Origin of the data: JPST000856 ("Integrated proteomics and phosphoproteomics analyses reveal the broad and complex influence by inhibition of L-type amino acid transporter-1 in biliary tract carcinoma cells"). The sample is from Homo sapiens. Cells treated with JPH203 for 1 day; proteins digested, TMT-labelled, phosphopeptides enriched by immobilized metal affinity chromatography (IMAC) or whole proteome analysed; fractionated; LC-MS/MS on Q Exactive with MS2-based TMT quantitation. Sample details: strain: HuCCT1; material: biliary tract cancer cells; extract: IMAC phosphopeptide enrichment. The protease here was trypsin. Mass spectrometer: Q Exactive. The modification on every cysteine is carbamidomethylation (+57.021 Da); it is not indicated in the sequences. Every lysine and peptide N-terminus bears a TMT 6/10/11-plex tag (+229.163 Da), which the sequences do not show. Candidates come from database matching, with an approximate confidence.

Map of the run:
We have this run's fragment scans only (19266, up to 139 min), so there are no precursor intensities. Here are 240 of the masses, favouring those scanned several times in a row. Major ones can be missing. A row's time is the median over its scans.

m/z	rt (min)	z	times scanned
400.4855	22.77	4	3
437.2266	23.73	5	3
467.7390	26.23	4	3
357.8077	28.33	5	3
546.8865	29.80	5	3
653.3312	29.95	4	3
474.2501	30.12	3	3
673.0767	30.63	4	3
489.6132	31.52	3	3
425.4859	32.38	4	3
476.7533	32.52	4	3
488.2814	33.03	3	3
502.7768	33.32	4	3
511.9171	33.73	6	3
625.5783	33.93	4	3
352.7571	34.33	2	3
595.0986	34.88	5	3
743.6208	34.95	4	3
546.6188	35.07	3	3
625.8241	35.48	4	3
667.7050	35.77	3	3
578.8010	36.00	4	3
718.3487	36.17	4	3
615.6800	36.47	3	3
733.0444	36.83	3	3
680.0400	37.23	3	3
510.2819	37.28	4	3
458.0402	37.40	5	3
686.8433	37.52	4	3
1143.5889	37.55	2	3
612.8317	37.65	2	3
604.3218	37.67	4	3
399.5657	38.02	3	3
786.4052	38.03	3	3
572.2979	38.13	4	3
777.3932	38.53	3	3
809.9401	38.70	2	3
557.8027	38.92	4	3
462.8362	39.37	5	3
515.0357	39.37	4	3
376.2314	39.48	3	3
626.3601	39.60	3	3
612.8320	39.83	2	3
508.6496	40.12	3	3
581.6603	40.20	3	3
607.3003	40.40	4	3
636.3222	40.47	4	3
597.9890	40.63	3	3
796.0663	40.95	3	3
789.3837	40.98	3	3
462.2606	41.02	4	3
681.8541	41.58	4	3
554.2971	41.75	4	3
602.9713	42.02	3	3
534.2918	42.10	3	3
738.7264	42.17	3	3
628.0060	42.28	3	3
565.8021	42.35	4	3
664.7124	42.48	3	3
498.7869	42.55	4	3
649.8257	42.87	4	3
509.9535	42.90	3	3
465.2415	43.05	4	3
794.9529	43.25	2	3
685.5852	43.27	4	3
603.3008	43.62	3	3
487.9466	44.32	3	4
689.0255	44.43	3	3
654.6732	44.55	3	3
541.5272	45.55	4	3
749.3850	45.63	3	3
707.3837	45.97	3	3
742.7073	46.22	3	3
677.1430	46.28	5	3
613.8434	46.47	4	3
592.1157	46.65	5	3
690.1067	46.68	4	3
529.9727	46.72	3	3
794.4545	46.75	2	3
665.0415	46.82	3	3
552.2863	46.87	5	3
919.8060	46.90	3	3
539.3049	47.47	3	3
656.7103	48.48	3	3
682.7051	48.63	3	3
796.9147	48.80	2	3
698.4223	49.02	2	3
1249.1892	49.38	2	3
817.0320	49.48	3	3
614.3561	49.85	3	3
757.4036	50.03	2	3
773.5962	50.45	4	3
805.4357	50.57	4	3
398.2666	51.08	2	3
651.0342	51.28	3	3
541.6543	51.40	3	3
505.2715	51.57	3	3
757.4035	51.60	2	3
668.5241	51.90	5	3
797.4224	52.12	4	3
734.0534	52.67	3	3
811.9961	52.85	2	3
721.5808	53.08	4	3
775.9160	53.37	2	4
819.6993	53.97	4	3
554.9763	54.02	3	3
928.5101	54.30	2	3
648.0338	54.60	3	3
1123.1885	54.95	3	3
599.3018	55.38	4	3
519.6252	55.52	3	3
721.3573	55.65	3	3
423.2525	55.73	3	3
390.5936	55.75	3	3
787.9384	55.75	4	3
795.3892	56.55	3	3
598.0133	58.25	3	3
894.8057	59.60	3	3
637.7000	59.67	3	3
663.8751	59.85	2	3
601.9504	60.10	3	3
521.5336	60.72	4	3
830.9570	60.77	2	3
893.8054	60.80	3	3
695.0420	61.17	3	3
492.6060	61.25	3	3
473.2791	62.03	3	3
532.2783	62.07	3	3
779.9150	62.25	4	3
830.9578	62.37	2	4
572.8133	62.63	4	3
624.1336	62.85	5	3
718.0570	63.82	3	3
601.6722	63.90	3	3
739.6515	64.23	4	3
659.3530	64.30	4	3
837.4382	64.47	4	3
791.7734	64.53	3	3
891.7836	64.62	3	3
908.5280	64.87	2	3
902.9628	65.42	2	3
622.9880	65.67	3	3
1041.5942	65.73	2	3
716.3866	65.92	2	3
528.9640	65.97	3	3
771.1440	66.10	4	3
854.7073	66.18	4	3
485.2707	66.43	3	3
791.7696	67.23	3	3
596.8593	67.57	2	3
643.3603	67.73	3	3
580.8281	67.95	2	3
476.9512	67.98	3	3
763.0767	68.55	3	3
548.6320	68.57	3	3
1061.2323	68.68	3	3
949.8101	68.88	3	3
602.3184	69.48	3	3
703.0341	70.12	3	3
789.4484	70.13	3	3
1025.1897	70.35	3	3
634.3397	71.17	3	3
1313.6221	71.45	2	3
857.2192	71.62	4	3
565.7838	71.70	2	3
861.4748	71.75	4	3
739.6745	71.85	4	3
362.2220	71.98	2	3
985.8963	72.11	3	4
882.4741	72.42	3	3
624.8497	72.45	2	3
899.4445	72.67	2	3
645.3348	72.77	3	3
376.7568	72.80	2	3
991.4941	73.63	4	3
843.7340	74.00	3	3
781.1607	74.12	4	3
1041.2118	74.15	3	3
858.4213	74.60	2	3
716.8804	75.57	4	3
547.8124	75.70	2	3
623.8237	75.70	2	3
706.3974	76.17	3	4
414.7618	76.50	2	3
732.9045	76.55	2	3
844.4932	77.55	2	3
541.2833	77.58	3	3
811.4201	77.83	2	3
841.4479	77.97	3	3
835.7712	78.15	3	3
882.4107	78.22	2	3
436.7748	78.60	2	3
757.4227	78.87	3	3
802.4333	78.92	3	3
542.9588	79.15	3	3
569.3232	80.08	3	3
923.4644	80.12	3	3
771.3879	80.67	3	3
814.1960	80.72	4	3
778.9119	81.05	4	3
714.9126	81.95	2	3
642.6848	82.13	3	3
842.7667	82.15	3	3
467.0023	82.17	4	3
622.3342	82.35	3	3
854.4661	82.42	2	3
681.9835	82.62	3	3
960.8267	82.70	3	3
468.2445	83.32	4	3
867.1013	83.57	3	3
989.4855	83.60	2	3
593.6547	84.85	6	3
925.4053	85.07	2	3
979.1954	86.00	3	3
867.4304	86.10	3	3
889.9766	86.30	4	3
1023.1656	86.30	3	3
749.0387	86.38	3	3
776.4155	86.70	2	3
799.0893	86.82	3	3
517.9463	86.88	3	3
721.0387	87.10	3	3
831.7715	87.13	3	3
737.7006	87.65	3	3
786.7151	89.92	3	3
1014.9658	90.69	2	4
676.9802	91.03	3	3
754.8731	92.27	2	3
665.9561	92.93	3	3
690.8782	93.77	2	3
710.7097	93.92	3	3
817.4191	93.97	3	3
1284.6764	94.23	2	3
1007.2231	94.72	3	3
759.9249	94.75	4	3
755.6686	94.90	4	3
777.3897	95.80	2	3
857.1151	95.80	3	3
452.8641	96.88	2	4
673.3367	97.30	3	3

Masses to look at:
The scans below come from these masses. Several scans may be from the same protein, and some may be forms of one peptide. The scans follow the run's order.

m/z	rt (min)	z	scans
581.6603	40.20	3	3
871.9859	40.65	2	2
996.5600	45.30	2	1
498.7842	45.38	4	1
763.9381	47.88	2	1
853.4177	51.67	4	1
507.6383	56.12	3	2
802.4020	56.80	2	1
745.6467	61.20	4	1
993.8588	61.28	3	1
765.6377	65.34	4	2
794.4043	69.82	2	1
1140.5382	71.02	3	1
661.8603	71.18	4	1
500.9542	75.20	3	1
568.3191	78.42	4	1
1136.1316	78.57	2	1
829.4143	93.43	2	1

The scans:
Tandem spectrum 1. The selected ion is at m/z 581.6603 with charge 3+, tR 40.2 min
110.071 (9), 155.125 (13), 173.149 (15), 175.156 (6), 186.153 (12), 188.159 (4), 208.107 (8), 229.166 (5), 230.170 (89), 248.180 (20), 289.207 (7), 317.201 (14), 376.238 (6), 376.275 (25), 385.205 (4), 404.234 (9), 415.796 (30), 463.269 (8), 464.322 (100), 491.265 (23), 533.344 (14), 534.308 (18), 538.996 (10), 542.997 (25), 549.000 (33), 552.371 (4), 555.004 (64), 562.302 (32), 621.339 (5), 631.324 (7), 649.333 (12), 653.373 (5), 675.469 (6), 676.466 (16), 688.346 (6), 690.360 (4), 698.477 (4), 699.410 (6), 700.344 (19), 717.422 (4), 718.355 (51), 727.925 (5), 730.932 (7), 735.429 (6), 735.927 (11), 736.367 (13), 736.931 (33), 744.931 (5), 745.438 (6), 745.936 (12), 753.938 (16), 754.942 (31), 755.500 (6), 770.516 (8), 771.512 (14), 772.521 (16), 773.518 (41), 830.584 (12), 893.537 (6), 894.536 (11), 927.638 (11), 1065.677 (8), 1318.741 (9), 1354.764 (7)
Assignments:
464.322 y4++
230.170 cleaved tag
718.355 b6-H3PO4
549.000 parent-H3PO4+++
562.302 b4
415.796 y3++
376.275 y1
491.265 b3
534.308 a4
317.201 b1
830.584 y3
649.333 b5
927.638 y4
404.234 b2
463.269 a3
289.207 a1
631.324 b5-H2O
376.238 a2
621.339 a5
552.371 int(PPK)
Top candidate: SSSASS(ph)PPKK
Chance of being right: 0.95
Other possibilities: -
Protein: Methyl-CpG-binding protein 2 (MECP2, P51608)

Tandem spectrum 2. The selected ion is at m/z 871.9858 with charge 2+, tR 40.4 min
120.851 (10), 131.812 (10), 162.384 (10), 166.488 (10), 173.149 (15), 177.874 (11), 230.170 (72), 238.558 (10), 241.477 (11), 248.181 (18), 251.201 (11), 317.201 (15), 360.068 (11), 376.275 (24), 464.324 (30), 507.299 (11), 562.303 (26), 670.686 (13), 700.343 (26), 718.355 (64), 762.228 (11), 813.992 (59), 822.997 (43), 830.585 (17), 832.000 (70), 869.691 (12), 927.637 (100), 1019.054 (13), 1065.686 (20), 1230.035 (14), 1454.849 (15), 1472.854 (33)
Same neutral mass as scan 1, in a different charge state and at about the same time. Recurring here: that scan's b1, b4, y1, y3 and y4.
Assignments:
927.637 y4
230.170 cleaved tag
718.355 b6-H3PO4
822.997 parent-H3PO4++
562.303 b4
376.275 y1
830.585 y3
317.201 b1
Top candidate: SSSASS(ph)PPKK
Chance of being right: 0.95
Other possibilities: -
Protein: Methyl-CpG-binding protein 2 (MECP2, P51608)

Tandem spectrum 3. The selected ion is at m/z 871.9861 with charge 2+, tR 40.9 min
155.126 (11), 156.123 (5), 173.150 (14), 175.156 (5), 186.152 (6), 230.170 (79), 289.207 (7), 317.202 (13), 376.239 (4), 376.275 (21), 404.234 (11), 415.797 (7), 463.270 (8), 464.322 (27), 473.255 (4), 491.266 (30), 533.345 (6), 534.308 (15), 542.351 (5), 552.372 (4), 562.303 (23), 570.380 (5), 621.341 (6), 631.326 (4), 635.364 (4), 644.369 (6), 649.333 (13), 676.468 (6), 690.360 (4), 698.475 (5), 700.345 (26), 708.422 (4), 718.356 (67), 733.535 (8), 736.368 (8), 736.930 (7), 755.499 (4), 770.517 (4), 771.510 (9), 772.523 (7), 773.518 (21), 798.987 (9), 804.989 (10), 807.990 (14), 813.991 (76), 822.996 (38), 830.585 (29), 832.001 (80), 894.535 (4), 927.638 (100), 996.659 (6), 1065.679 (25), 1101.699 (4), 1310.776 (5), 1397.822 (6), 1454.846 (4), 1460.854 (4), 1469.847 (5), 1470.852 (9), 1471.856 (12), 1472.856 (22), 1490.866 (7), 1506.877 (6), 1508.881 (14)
Same precursor as scan 2. Shared peaks include that scan's b1, b4, y1, y3 and y4.
Assignments:
927.638 y4
230.170 cleaved tag
718.356 b6-H3PO4
822.996 parent-H3PO4++
491.266 b3
830.585 y3
562.303 b4
376.275 y1
534.308 a4
317.202 b1
649.333 b5
404.234 b2
733.535 y2
463.270 a3
289.207 a1
996.659 y5-H3PO4
621.341 a5
542.351 y6-H3PO4++
376.239 a2
635.364 b9-H3PO4++
631.326 b5-H2O
473.255 b3-H2O
552.372 int(PPK)
Top candidate: SSSASS(ph)PPKK
Chance of being right: 0.99
Other possibilities: -
Protein: Methyl-CpG-binding protein 2 (MECP2, P51608)

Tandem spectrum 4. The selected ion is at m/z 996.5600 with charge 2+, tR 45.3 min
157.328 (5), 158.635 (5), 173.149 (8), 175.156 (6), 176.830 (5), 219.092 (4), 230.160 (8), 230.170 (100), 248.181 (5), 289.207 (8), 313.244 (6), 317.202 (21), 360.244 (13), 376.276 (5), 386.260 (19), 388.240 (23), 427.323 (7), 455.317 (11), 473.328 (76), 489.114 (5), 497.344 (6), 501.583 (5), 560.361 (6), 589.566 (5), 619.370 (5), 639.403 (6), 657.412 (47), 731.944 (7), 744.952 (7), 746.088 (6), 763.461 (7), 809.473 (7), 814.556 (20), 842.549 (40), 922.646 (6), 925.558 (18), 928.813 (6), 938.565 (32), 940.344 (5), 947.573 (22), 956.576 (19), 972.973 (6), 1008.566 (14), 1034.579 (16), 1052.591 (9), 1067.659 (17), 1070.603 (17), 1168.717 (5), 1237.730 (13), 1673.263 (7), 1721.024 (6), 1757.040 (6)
Assignments:
230.170 cleaved tag
473.328 y2
657.412 y4
842.549 b4
388.240 b2
947.573 parent-H3PO4++
317.202 b1
814.556 a4
1067.659 b6
1237.730 b8-H3PO4
360.244 a2
455.317 y2-H2O
1052.591 y8-H3PO4
289.207 a1
639.403 y4-H2O
560.361 y3
376.276 y1
619.370 b8-H3PO4++
1168.717 b7
Top candidate: SAPKPQTS(ph)PSPK
Chance of being right: 0.99
Other possibilities: -
Protein: Adenylyl cyclase-associated protein 1 (CAP1, Q01518)

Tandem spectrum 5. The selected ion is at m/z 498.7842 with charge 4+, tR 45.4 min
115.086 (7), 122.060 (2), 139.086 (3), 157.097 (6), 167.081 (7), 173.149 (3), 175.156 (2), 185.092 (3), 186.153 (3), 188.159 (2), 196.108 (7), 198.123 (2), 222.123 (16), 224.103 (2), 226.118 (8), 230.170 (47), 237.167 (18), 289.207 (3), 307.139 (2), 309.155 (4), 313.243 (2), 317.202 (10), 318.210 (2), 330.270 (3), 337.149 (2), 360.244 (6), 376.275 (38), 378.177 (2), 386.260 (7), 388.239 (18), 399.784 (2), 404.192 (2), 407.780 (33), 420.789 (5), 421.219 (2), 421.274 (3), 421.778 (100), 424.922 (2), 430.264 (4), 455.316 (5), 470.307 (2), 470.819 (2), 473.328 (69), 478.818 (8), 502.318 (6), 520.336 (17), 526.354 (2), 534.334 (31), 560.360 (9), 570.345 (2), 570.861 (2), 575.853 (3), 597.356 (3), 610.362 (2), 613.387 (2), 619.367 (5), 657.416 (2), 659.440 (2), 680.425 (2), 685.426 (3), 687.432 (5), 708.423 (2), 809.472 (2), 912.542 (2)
Same neutral mass as scan 4, in a different charge state and at about the same time. A modification may sit on another residue here, which would move the fragments between the two sites. Recurring here: that scan's b1, b2, y1, y2, y3 and y4.
Assignments:
421.778 b4++
473.328 y2
230.170 cleaved tag
376.275 y1
534.334 b6++
237.167 y2++
388.239 b2
317.202 b1
560.360 y3
226.118 int(PQ)
167.081 int(SP-H2O)
157.097 int(SP-CO)
360.244 a2
619.367 b8-H3PO4++
455.316 y2-H2O
185.092 int(SP)
289.207 a1
575.853 b7-H3PO4++
657.416 y4
470.307 b5++
526.354 int(APK)
198.123 int(PQ-CO)
680.425 int(PKPQ)
Top candidate: SAPKPQT(ph)SPSPK
Chance of being right: 0.60
Other possibilities: SAPKPQTS(ph)PSPK - 0.40
Protein: Adenylyl cyclase-associated protein 1 (CAP1, Q01518)

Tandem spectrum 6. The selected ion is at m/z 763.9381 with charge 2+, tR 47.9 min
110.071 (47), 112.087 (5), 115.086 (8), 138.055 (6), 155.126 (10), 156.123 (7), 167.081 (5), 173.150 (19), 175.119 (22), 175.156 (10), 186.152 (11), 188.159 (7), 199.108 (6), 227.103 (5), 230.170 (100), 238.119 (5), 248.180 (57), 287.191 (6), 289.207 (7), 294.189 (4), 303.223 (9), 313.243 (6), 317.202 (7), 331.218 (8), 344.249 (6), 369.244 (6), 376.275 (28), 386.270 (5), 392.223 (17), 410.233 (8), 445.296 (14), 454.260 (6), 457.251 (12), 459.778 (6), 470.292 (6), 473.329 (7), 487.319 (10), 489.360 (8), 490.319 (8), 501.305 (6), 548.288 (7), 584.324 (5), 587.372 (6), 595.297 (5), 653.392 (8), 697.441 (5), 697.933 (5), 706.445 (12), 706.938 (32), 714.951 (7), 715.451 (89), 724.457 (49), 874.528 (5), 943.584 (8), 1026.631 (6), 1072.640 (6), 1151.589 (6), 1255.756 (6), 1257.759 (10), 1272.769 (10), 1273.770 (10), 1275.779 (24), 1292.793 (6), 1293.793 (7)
Assignments:
230.170 cleaved tag
376.275 y1
487.319 b2
303.223 a1
653.392 b4-H3PO4
331.218 b1
489.360 y2
714.951 parent-H3PO4++
470.292 b2-NH3
112.087 R-NH3 immonium
Top candidate: TRPS(ph)STVIK
Chance of being right: 0.25
Other possibilities: TRPSS(ph)TVIK - 0.15; TRPSST(ph)VIK - 0.10
Protein: Heterochromatin protein 1-binding protein 3 (HP1BP3, Q5SSJ5), if the peptide is right

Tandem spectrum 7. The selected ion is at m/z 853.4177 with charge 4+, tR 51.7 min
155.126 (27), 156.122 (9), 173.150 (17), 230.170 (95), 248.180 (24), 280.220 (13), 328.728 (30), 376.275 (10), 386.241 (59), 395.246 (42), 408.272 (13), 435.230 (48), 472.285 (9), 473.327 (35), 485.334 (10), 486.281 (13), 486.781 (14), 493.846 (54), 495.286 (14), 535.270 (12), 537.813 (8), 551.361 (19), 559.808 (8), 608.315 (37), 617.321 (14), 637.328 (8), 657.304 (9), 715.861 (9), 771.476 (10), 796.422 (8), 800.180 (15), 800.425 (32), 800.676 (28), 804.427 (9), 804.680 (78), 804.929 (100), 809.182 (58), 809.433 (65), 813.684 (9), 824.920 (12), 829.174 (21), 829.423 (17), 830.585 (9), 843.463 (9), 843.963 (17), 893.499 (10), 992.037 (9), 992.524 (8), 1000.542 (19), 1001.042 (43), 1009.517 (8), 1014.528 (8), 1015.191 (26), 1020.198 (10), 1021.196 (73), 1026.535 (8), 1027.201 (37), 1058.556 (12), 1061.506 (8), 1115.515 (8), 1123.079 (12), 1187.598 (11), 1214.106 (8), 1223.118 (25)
Assignments: nothing assigned
Top candidate: unknown

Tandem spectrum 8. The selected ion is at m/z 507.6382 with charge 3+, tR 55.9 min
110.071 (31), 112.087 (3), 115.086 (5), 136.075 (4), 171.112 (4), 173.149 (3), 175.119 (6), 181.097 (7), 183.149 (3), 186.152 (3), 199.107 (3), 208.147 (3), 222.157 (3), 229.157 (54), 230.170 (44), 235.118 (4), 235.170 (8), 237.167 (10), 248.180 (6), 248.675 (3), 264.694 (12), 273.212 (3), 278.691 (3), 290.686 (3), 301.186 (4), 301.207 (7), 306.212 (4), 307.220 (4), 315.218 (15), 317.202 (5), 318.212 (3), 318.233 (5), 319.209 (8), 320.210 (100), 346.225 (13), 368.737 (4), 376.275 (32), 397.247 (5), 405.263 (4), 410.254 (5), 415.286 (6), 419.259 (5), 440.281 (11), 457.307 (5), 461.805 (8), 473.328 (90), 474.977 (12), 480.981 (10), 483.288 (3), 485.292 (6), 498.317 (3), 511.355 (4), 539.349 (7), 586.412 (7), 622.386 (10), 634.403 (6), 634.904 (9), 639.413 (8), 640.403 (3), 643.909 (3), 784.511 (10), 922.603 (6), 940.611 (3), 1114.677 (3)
Assignments:
320.210 b4-H3PO4++
473.328 y2
229.157 b2++
230.170 cleaved tag
376.275 y1
474.977 parent-H3PO4+++
440.281 b2-NH3
784.511 y5
237.167 y2++
639.413 b4-H3PO4
586.412 y3
181.097 int(PT-H2O)
301.207 b1
539.349 b3-NH3
457.307 b2
419.259 b6-H3PO4++
368.737 b5-H3PO4++
171.112 int(PT-CO)
112.087 R-NH3 immonium
278.691 b3++
199.107 int(PT)
273.212 a1
Top candidate: ARVT(ph)PTLPK
Chance of being right: 0.99
Other possibilities: -
Protein: Histone lysine demethylase PHF8 (PHF8, Q9UPP1)

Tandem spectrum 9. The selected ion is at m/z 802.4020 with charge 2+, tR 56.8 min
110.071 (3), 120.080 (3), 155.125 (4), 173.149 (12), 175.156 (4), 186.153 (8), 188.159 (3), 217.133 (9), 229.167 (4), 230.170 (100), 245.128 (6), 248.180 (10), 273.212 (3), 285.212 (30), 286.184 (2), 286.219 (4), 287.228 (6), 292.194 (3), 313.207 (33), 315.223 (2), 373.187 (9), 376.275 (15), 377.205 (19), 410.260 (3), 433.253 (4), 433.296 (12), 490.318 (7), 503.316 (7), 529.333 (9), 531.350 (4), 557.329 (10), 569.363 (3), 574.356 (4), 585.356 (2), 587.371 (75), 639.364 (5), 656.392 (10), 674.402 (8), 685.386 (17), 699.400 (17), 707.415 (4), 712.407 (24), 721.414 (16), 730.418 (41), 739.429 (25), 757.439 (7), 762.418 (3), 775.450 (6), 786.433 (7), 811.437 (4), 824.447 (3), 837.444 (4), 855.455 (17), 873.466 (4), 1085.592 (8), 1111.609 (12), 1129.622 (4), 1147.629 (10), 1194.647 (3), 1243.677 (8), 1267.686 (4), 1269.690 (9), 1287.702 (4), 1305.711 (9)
Assignments:
230.170 cleaved tag
587.371 y4
377.205 b1
685.386 b4-CH4SO
376.275 y1
433.296 y2
557.329 b3-CH4SO
656.392 y5-H2O
373.187 int(PFQ)
674.402 y5
490.318 y3
757.439 y6-H3PO4
1129.622 y9-H3PO4
410.260 b2-CH4SO
569.363 y4-H2O
120.080 F immonium
Top candidate: M(ox)PFQT(ph)SPGGK
Chance of being right: 0.65
Other possibilities: M(ox)PFQTS(ph)PGGK - 0.30
Protein: Methyl-CpG-binding protein 2 (MECP2, P51608)

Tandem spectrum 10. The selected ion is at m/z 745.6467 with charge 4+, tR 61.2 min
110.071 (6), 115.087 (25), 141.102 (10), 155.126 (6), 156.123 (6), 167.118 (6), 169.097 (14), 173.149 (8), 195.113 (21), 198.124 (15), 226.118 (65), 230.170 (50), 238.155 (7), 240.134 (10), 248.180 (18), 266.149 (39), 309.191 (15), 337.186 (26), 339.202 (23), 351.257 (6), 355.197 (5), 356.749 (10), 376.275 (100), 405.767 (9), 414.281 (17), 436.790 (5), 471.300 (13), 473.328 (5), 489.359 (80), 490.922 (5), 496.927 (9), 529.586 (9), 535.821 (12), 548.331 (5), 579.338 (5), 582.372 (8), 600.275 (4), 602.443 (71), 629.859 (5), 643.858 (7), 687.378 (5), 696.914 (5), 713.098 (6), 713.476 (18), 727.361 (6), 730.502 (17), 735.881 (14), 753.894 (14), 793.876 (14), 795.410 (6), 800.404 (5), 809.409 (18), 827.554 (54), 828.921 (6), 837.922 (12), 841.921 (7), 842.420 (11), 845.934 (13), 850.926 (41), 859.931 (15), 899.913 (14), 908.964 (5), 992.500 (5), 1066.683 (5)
Assignments:
376.275 y1
489.359 y2
602.443 y3
226.118 int(PQ)
827.554 y5
230.170 cleaved tag
266.149 int(PPA)
337.186 int(PPAA)
339.202 int(PQL)
195.113 int(PP)
713.476 y4-NH3
809.409 b10-H3PO4++
730.502 y4
414.281 y5++
198.124 int(PQ-CO)
859.931 b11-H3PO4++
169.097 int(PA)
793.876 b9++
899.913 b11-H2O++
471.300 b4-H3PO4++
535.821 b5-H3PO4++
240.134 int(PAA)
141.102 int(PA-CO)
405.767 y5-NH3++
529.586 b9+++
582.372 y9++
643.858 b7-H3PO4++
167.118 int(PP-CO)
727.361 b8-H2O++
579.338 b6-H3PO4++
436.790 b3++
1066.683 y8
687.378 b8-H3PO4++
992.500 b14-H3PO4++
Top candidate: KRES(ph)ESESDETPPAAPQLIK
Chance of being right: 0.98
Other possibilities: -
Protein: H/ACA ribonucleoprotein complex subunit DKC1 (DKC1, O60832)

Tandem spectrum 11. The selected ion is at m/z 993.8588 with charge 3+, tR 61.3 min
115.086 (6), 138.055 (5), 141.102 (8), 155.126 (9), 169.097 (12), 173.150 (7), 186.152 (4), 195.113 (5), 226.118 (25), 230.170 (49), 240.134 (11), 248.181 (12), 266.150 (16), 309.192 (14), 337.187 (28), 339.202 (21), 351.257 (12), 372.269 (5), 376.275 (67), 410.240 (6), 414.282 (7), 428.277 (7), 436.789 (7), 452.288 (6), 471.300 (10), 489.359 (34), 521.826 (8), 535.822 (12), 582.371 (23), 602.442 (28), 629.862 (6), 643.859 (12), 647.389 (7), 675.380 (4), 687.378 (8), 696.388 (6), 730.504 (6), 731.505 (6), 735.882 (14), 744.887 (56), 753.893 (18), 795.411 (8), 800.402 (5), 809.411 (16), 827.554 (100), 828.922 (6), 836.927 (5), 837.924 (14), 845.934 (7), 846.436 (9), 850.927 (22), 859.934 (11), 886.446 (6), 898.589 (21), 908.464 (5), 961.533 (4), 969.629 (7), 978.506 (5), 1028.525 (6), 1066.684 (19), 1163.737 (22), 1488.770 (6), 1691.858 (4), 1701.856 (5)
Same neutral mass as scan 10, at another charge and at about the same time. Recurring here: that scan's y1, y2, y3, y4, y5, y5++, y8 and y9++.
Assignments:
827.554 y5
376.275 y1
744.887 b9-H3PO4++
230.170 cleaved tag
489.359 y2
337.187 int(PPAA)
602.442 y3
226.118 int(PQ)
582.371 y9++
1163.737 y9
339.202 int(PQL)
898.589 y6
1066.684 y8
266.150 int(PPA)
809.411 b10-H3PO4++
535.822 b5-H3PO4++
643.859 b7-H3PO4++
169.097 int(PA)
240.134 int(PAA)
859.934 b11-H3PO4++
471.300 b4-H3PO4++
687.378 b8-H3PO4++
141.102 int(PA-CO)
969.629 y7
414.282 y5++
428.277 b3-NH3++
436.789 b3++
452.288 int(PQLI)
730.504 y4
1488.770 b9-H3PO4
410.240 int(APQL)
195.113 int(PP)
908.464 b12-H3PO4++
372.269 b2++
Top candidate: KRES(ph)ESESDETPPAAPQLIK
Chance of being right: 0.98
Other possibilities: -
Protein: H/ACA ribonucleoprotein complex subunit DKC1 (DKC1, O60832)

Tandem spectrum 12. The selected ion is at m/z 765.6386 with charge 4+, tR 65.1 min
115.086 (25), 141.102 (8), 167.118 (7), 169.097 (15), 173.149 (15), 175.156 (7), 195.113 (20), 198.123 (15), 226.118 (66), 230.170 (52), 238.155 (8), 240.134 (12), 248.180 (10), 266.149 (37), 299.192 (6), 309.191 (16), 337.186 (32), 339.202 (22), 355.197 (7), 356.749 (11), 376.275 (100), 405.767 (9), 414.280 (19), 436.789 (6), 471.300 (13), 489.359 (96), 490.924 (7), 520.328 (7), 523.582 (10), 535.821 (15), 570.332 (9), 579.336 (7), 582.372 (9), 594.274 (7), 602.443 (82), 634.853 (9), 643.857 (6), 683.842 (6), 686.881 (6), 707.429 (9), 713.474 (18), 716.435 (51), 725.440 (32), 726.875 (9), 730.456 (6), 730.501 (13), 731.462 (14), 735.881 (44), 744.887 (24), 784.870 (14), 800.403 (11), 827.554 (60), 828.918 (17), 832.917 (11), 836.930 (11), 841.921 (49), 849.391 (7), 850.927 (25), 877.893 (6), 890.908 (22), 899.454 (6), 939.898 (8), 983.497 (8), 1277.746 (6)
Compared with scan 10, the neutral mass is about 79.97 Da heavier. Recurring here: scan 10's b3++, y1, y2, y3, y4, y5, y5++ and y9++.
Assignments:
376.275 y1
489.359 y2
602.443 y3
827.554 y5
230.170 cleaved tag
266.149 int(PPA)
337.186 int(PPAA)
339.202 int(PQL)
414.280 y5++
713.474 y4-NH3
535.821 b5-H3PO4++
784.870 b9-H3PO4++
730.501 y4
471.300 b4-H3PO4++
240.134 int(PAA)
405.767 y5-NH3++
582.372 y9++
939.898 b11-H2O++
579.336 b6-H3PO4++
849.391 b10-H3PO4++
436.789 b3++
683.842 b7-H2O++
643.857 b7-H3PO4++
Top candidate: KRES(ph)ESES(ph)DETPPAAPQLIK
Chance of being right: 0.75
Other possibilities: KRES(ph)ESESDET(ph)PPAAPQLIK - 0.15
Protein: H/ACA ribonucleoprotein complex subunit DKC1 (DKC1, O60832)

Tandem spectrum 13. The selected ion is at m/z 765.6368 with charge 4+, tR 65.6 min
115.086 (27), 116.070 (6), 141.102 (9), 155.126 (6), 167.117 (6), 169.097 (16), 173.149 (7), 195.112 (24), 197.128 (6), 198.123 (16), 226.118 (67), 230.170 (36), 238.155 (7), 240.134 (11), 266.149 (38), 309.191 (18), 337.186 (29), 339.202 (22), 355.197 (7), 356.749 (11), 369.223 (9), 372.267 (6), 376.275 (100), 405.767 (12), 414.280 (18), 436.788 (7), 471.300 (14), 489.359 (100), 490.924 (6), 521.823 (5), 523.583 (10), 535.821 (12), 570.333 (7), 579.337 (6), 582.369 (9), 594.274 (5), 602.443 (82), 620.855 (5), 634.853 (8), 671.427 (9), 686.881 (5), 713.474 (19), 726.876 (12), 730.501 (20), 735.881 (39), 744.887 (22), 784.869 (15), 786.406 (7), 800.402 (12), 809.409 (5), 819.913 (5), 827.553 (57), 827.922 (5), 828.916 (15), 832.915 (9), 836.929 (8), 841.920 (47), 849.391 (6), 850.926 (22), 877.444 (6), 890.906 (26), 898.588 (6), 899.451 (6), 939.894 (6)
Compared with scan 10, the neutral mass is about 79.96 Da heavier. The peaks in common include that scan's b3++, y1, y2, y3, y4, y5, y5++ and y9++.
Assignments:
489.359 y2
376.275 y1
602.443 y3
226.118 int(PQ)
827.553 y5
266.149 int(PPA)
230.170 cleaved tag
337.186 int(PPAA)
195.112 int(PP)
339.202 int(PQL)
744.887 b9-H3PO4++
730.501 y4
713.474 y4-NH3
414.280 y5++
198.123 int(PQ-CO)
169.097 int(PA)
784.869 b9-H2O++
471.300 b4-H3PO4++
535.821 b5-H3PO4++
405.767 y5-NH3++
240.134 int(PAA)
582.369 y9++
141.102 int(PA-CO)
436.788 b3++
167.117 int(PP-CO)
898.588 y6
939.894 b11-H2O++
849.391 b10-H2O++
372.267 b2++
579.337 b6-H3PO4++
809.409 b10-H3PO4++
Top candidate: KRES(ph)ESESDET(ph)PPAAPQLIK
Chance of being right: 0.60
Other possibilities: KRES(ph)ESES(ph)DETPPAAPQLIK - 0.35
Protein: H/ACA ribonucleoprotein complex subunit DKC1 (DKC1, O60832)

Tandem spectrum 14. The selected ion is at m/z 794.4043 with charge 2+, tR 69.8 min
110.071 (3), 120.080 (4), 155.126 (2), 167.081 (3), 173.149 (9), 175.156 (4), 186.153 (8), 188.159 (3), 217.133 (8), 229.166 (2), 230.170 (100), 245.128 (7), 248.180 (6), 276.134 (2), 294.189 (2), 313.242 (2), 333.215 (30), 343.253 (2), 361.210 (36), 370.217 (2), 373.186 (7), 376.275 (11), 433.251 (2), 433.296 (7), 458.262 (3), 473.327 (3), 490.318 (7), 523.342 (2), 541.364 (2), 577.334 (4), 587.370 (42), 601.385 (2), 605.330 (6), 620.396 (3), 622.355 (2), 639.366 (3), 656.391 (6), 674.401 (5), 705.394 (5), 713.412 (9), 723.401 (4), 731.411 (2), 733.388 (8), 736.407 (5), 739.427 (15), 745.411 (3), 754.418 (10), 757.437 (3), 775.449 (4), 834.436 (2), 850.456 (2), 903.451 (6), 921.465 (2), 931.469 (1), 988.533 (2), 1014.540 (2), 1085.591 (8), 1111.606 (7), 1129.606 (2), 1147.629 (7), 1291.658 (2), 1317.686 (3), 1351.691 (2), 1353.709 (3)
Assignments:
230.170 cleaved tag
587.370 y4
361.210 b1
333.215 a1
376.275 y1
733.388 b4
433.296 y2
373.186 int(PFQ)
490.318 y3
903.451 b6-H3PO4
656.391 y5-H3PO4
605.330 b3
705.394 a4
577.334 a3
120.080 F immonium
745.411 parent-H3PO4++
757.437 y6-H3PO4
458.262 b2
834.436 b5
Top candidate: MPFQTS(ph)PGGK
Chance of being right: 0.90
Other possibilities: MPFQT(ph)SPGGK - 0.05
Protein: Methyl-CpG-binding protein 2 (MECP2, P51608)

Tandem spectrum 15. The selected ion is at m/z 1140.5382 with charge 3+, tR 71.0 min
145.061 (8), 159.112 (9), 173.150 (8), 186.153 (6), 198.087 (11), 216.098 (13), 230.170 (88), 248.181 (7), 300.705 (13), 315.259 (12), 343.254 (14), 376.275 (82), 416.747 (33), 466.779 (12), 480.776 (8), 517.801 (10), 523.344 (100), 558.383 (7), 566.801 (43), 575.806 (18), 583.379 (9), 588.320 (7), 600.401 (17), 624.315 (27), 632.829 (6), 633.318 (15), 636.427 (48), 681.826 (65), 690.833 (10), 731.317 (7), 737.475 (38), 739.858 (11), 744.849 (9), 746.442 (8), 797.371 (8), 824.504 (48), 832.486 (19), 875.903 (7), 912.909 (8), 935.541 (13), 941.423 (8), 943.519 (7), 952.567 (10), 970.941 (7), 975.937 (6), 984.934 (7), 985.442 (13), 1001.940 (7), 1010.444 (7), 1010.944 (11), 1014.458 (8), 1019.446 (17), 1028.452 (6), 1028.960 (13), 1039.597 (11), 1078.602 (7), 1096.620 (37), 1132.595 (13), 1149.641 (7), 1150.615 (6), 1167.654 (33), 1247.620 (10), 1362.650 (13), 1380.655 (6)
Assignments:
523.344 y2
230.170 cleaved tag
376.275 y1
681.826 b10-H3PO4++
824.504 y5
636.427 y3
566.801 b8-H3PO4++
737.475 y4
1096.620 y8
416.747 b5-H3PO4++
1167.654 y9
624.315 b9-H3PO4++
832.486 b5-H3PO4
600.401 b3
343.254 b1
1362.650 b10-H3PO4
935.541 y6-NH3
300.705 b3++
985.442 b18-H3PO4++ M+1
216.098 int(SQ)
1028.960 b19-H3PO4++ M+1
1132.595 b8-H3PO4
315.259 a1
198.087 int(SQ-H2O)
1039.597 y7
952.567 y6
1247.620 b9-H3PO4
583.379 b3-NH3
480.776 b6-H3PO4++
746.442 b4-NH3
145.061 int(GS)
797.371 b13-H3PO4++
912.909 b16-H3PO4++
941.423 b17-H3PO4++
984.934 b18-H3PO4++
1078.602 y8-H2O
1149.641 y9-H2O
1028.452 b19-H3PO4++
Top candidate: LTRYS(ph)QGDDDGSSSSGGSSVAGSQSTLFK
Chance of being right: 0.98
Other possibilities: -
Protein: SUN domain-containing protein 2 (SUN2, Q9UH99)

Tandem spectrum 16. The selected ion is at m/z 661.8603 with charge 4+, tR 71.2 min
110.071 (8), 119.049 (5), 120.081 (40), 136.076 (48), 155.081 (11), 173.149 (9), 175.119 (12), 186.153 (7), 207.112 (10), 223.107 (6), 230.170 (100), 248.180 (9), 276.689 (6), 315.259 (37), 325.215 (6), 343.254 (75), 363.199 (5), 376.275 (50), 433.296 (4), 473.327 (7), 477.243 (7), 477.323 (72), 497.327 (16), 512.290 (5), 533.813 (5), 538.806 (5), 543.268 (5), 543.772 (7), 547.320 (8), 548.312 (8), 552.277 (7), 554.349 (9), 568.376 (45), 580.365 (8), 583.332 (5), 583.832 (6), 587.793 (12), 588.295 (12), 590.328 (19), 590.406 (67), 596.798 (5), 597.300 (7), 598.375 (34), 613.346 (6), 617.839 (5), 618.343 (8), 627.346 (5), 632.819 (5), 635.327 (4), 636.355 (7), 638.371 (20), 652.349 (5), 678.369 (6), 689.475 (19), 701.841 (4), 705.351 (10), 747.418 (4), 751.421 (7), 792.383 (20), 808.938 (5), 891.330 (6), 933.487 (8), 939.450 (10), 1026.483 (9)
Assignments:
230.170 cleaved tag
343.254 b1
477.323 y2
590.406 y3
376.275 y1
315.259 a1
598.375 b4
638.371 b12-H3PO4++
689.475 y4
497.327 b3
155.081 int(PG)
580.365 b4-H2O
547.320 b10++
636.355 y9++
751.421 b14-H3PO4++
538.806 b10-NH3++
Top candidate: IPGTPGAGGRLS(ph)PENNQVLTK
Chance of being right: 0.99
Other possibilities: -
Protein: Transcription initiation factor TFIID subunit 12 (TAF12, Q16514)

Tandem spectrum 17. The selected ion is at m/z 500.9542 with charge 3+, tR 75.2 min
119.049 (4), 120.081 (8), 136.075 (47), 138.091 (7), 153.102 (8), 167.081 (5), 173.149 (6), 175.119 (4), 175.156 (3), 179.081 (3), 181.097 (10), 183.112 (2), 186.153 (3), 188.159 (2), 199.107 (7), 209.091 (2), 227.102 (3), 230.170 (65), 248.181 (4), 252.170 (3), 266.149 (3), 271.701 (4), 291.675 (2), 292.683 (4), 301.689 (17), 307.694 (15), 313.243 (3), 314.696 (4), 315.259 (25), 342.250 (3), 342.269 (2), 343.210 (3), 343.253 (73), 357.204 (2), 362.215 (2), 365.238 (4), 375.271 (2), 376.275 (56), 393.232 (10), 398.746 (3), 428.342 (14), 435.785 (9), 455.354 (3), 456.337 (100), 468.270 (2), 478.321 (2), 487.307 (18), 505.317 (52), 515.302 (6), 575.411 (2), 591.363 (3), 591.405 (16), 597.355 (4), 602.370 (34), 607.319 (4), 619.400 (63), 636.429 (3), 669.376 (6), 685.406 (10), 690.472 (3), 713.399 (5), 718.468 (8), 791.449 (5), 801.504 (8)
Assignments:
456.337 b2
343.253 b1
230.170 cleaved tag
619.400 b3
376.275 y1
505.317 y2
136.075 Y immonium
602.370 y3
315.259 a1
487.307 y2-H2O
301.689 y3++
591.405 a3
428.342 a2
685.406 y4-H3PO4
718.468 b4
801.504 b5-H3PO4
199.107 int(PE-CO)
292.683 y3-H2O++
343.210 y4-H3PO4++
690.472 a4
227.102 int(PE)
209.091 int(PE-H2O)
Top candidate: LIYVT(ph)PEK
Chance of being right: 0.50
Other possibilities: LLYVT(ph)PEK - 0.50
Protein: ATP-dependent DNA helicase Q1 (RECQL, P46063) (or a close relative)

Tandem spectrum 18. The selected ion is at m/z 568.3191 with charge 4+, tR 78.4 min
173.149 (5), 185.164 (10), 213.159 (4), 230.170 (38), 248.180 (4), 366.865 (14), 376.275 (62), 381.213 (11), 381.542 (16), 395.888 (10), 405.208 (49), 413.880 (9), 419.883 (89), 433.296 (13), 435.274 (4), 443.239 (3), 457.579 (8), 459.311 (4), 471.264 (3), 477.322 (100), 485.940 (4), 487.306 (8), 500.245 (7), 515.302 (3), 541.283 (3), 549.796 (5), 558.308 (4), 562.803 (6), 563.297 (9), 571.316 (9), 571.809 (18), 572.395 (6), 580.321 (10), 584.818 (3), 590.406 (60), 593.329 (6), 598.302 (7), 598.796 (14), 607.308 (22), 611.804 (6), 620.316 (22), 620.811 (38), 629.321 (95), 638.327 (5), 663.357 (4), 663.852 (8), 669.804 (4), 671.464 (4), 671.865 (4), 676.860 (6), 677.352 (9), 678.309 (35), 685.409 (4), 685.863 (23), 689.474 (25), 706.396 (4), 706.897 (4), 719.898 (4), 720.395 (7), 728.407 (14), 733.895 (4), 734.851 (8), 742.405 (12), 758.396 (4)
Assignments:
477.322 y2
629.321 b9-H3PO4++
376.275 y1
590.406 y3
230.170 cleaved tag
678.309 b9++
689.474 y4
685.863 b10-H3PO4++
571.809 b8-H3PO4++
742.405 b11-H3PO4++
185.164 int(IV-CO)
734.851 b10++
500.245 int(DRLD)
572.395 y3-H2O
758.396 b5-H3PO4
671.464 y4-H2O
213.159 int(IV)
459.311 y2-H2O
Top candidate: S(ph)TSRDRLDDIIVLTK
Chance of being right: 0.50
Other possibilities: ST(ph)SRDRLDDIIVLTK - 0.25; STS(ph)RDRLDDIIVLTK - 0.25
Protein: LysM and putative peptidoglycan-binding domain-containing protein 3 (LYSMD3, Q7Z3D4)

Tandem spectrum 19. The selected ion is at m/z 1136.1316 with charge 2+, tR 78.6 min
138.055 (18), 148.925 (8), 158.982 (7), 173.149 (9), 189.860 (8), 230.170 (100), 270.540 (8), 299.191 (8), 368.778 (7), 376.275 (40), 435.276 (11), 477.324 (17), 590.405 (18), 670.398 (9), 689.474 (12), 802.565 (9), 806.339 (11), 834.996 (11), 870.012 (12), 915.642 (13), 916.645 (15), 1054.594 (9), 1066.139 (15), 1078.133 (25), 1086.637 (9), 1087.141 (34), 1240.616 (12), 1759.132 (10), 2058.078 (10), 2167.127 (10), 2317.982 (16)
Assignments:
230.170 cleaved tag
376.275 y1
1087.141 parent-H3PO4++ M+1
590.405 y3
477.324 y2
916.645 y6 M+1
915.642 y6
689.474 y4
834.996 y12-NH3++
802.565 y5
1086.637 parent-H3PO4++
Top candidate: S(ph)TSRDRLDDIIVLTK picked at isotope +1
Chance of being right: 0.50
Other possibilities: STS(ph)RDRLDDIIVLTK picked at isotope +1 - 0.25; ST(ph)SRDRLDDIIVLTK picked at isotope +1 - 0.15
Protein: LysM and putative peptidoglycan-binding domain-containing protein 3 (LYSMD3, Q7Z3D4)

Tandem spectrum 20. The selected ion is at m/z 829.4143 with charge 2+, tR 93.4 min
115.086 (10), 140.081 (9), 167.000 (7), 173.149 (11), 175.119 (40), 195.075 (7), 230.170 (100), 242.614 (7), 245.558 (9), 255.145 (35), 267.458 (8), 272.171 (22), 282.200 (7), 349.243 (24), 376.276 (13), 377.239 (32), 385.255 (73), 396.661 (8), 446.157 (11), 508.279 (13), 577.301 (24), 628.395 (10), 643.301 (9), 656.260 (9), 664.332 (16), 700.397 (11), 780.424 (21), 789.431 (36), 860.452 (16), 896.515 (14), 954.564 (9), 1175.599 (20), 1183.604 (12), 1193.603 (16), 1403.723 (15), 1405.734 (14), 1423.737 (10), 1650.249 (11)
Assignments:
230.170 cleaved tag
385.255 y3
175.119 y1
255.145 y2-NH3
377.239 b1
349.243 a1
577.301 b3-H3PO4
272.171 y2
780.424 parent-H3PO4++
1175.599 b9-H3PO4
860.452 b6-H3PO4
664.332 b4-H3PO4
896.515 y8
508.279 b2
1183.604 y11-H3PO4
700.397 y6
Top candidate: FMS(ph)SPVLSDLPR
Chance of being right: 0.55
Other possibilities: FMSS(ph)PVLSDLPR - 0.40
Protein: Proline-rich protein 5-like (PRR5L, Q6MZQ0)

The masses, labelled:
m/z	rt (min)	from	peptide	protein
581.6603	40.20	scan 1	SSSASS(ph)PPKK	MECP2
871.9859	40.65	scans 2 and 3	SSSASS(ph)PPKK	MECP2
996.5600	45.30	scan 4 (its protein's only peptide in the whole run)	SAPKPQTS(ph)PSPK	CAP1 (rests on one peptide)
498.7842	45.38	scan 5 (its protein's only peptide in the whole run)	SAPKPQT(ph)SPSPK (site uncertain)	CAP1 (rests on one peptide)
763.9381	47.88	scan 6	TRPS(ph)STVIK (only a guess)	HP1BP3, if the peptide is right
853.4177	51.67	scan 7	unassigned	-
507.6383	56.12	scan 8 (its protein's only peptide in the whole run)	ARVT(ph)PTLPK	PHF8 (rests on one peptide)
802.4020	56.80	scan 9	M(ox)PFQT(ph)SPGGK (site uncertain)	MECP2
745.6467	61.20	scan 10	KRES(ph)ESESDETPPAAPQLIK	DKC1
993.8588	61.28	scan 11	KRES(ph)ESESDETPPAAPQLIK	DKC1
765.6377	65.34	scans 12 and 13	KRES(ph)ESES(ph)DETPPAAPQLIK (site uncertain)	DKC1
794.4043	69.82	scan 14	MPFQTS(ph)PGGK (site uncertain)	MECP2
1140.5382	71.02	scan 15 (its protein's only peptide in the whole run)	LTRYS(ph)QGDDDGSSSSGGSSVAGSQSTLFK	SUN2 (rests on one peptide)
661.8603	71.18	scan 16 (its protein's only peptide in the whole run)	IPGTPGAGGRLS(ph)PENNQVLTK	TAF12 (rests on one peptide)
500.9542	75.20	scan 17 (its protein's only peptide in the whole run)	LIYVT(ph)PEK (I or L uncertain)	RECQL (or a close relative) (rests on one peptide)
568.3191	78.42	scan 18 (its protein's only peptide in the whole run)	S(ph)TSRDRLDDIIVLTK (site uncertain)	LYSMD3 (rests on one peptide)
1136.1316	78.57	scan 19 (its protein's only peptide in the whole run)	S(ph)TSRDRLDDIIVLTK picked at isotope +1 (site uncertain)	LYSMD3 (rests on one peptide)
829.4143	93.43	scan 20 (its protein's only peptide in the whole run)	FMS(ph)SPVLSDLPR (site uncertain)	PRR5L (rests on one peptide)

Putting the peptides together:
- Scans 1, 2, 3, 9 and 14: 2 peptides of Methyl-CpG-binding protein 2 (MECP2, P51608). These scans cover residues 224-233 and 355-364 of its 486 residues.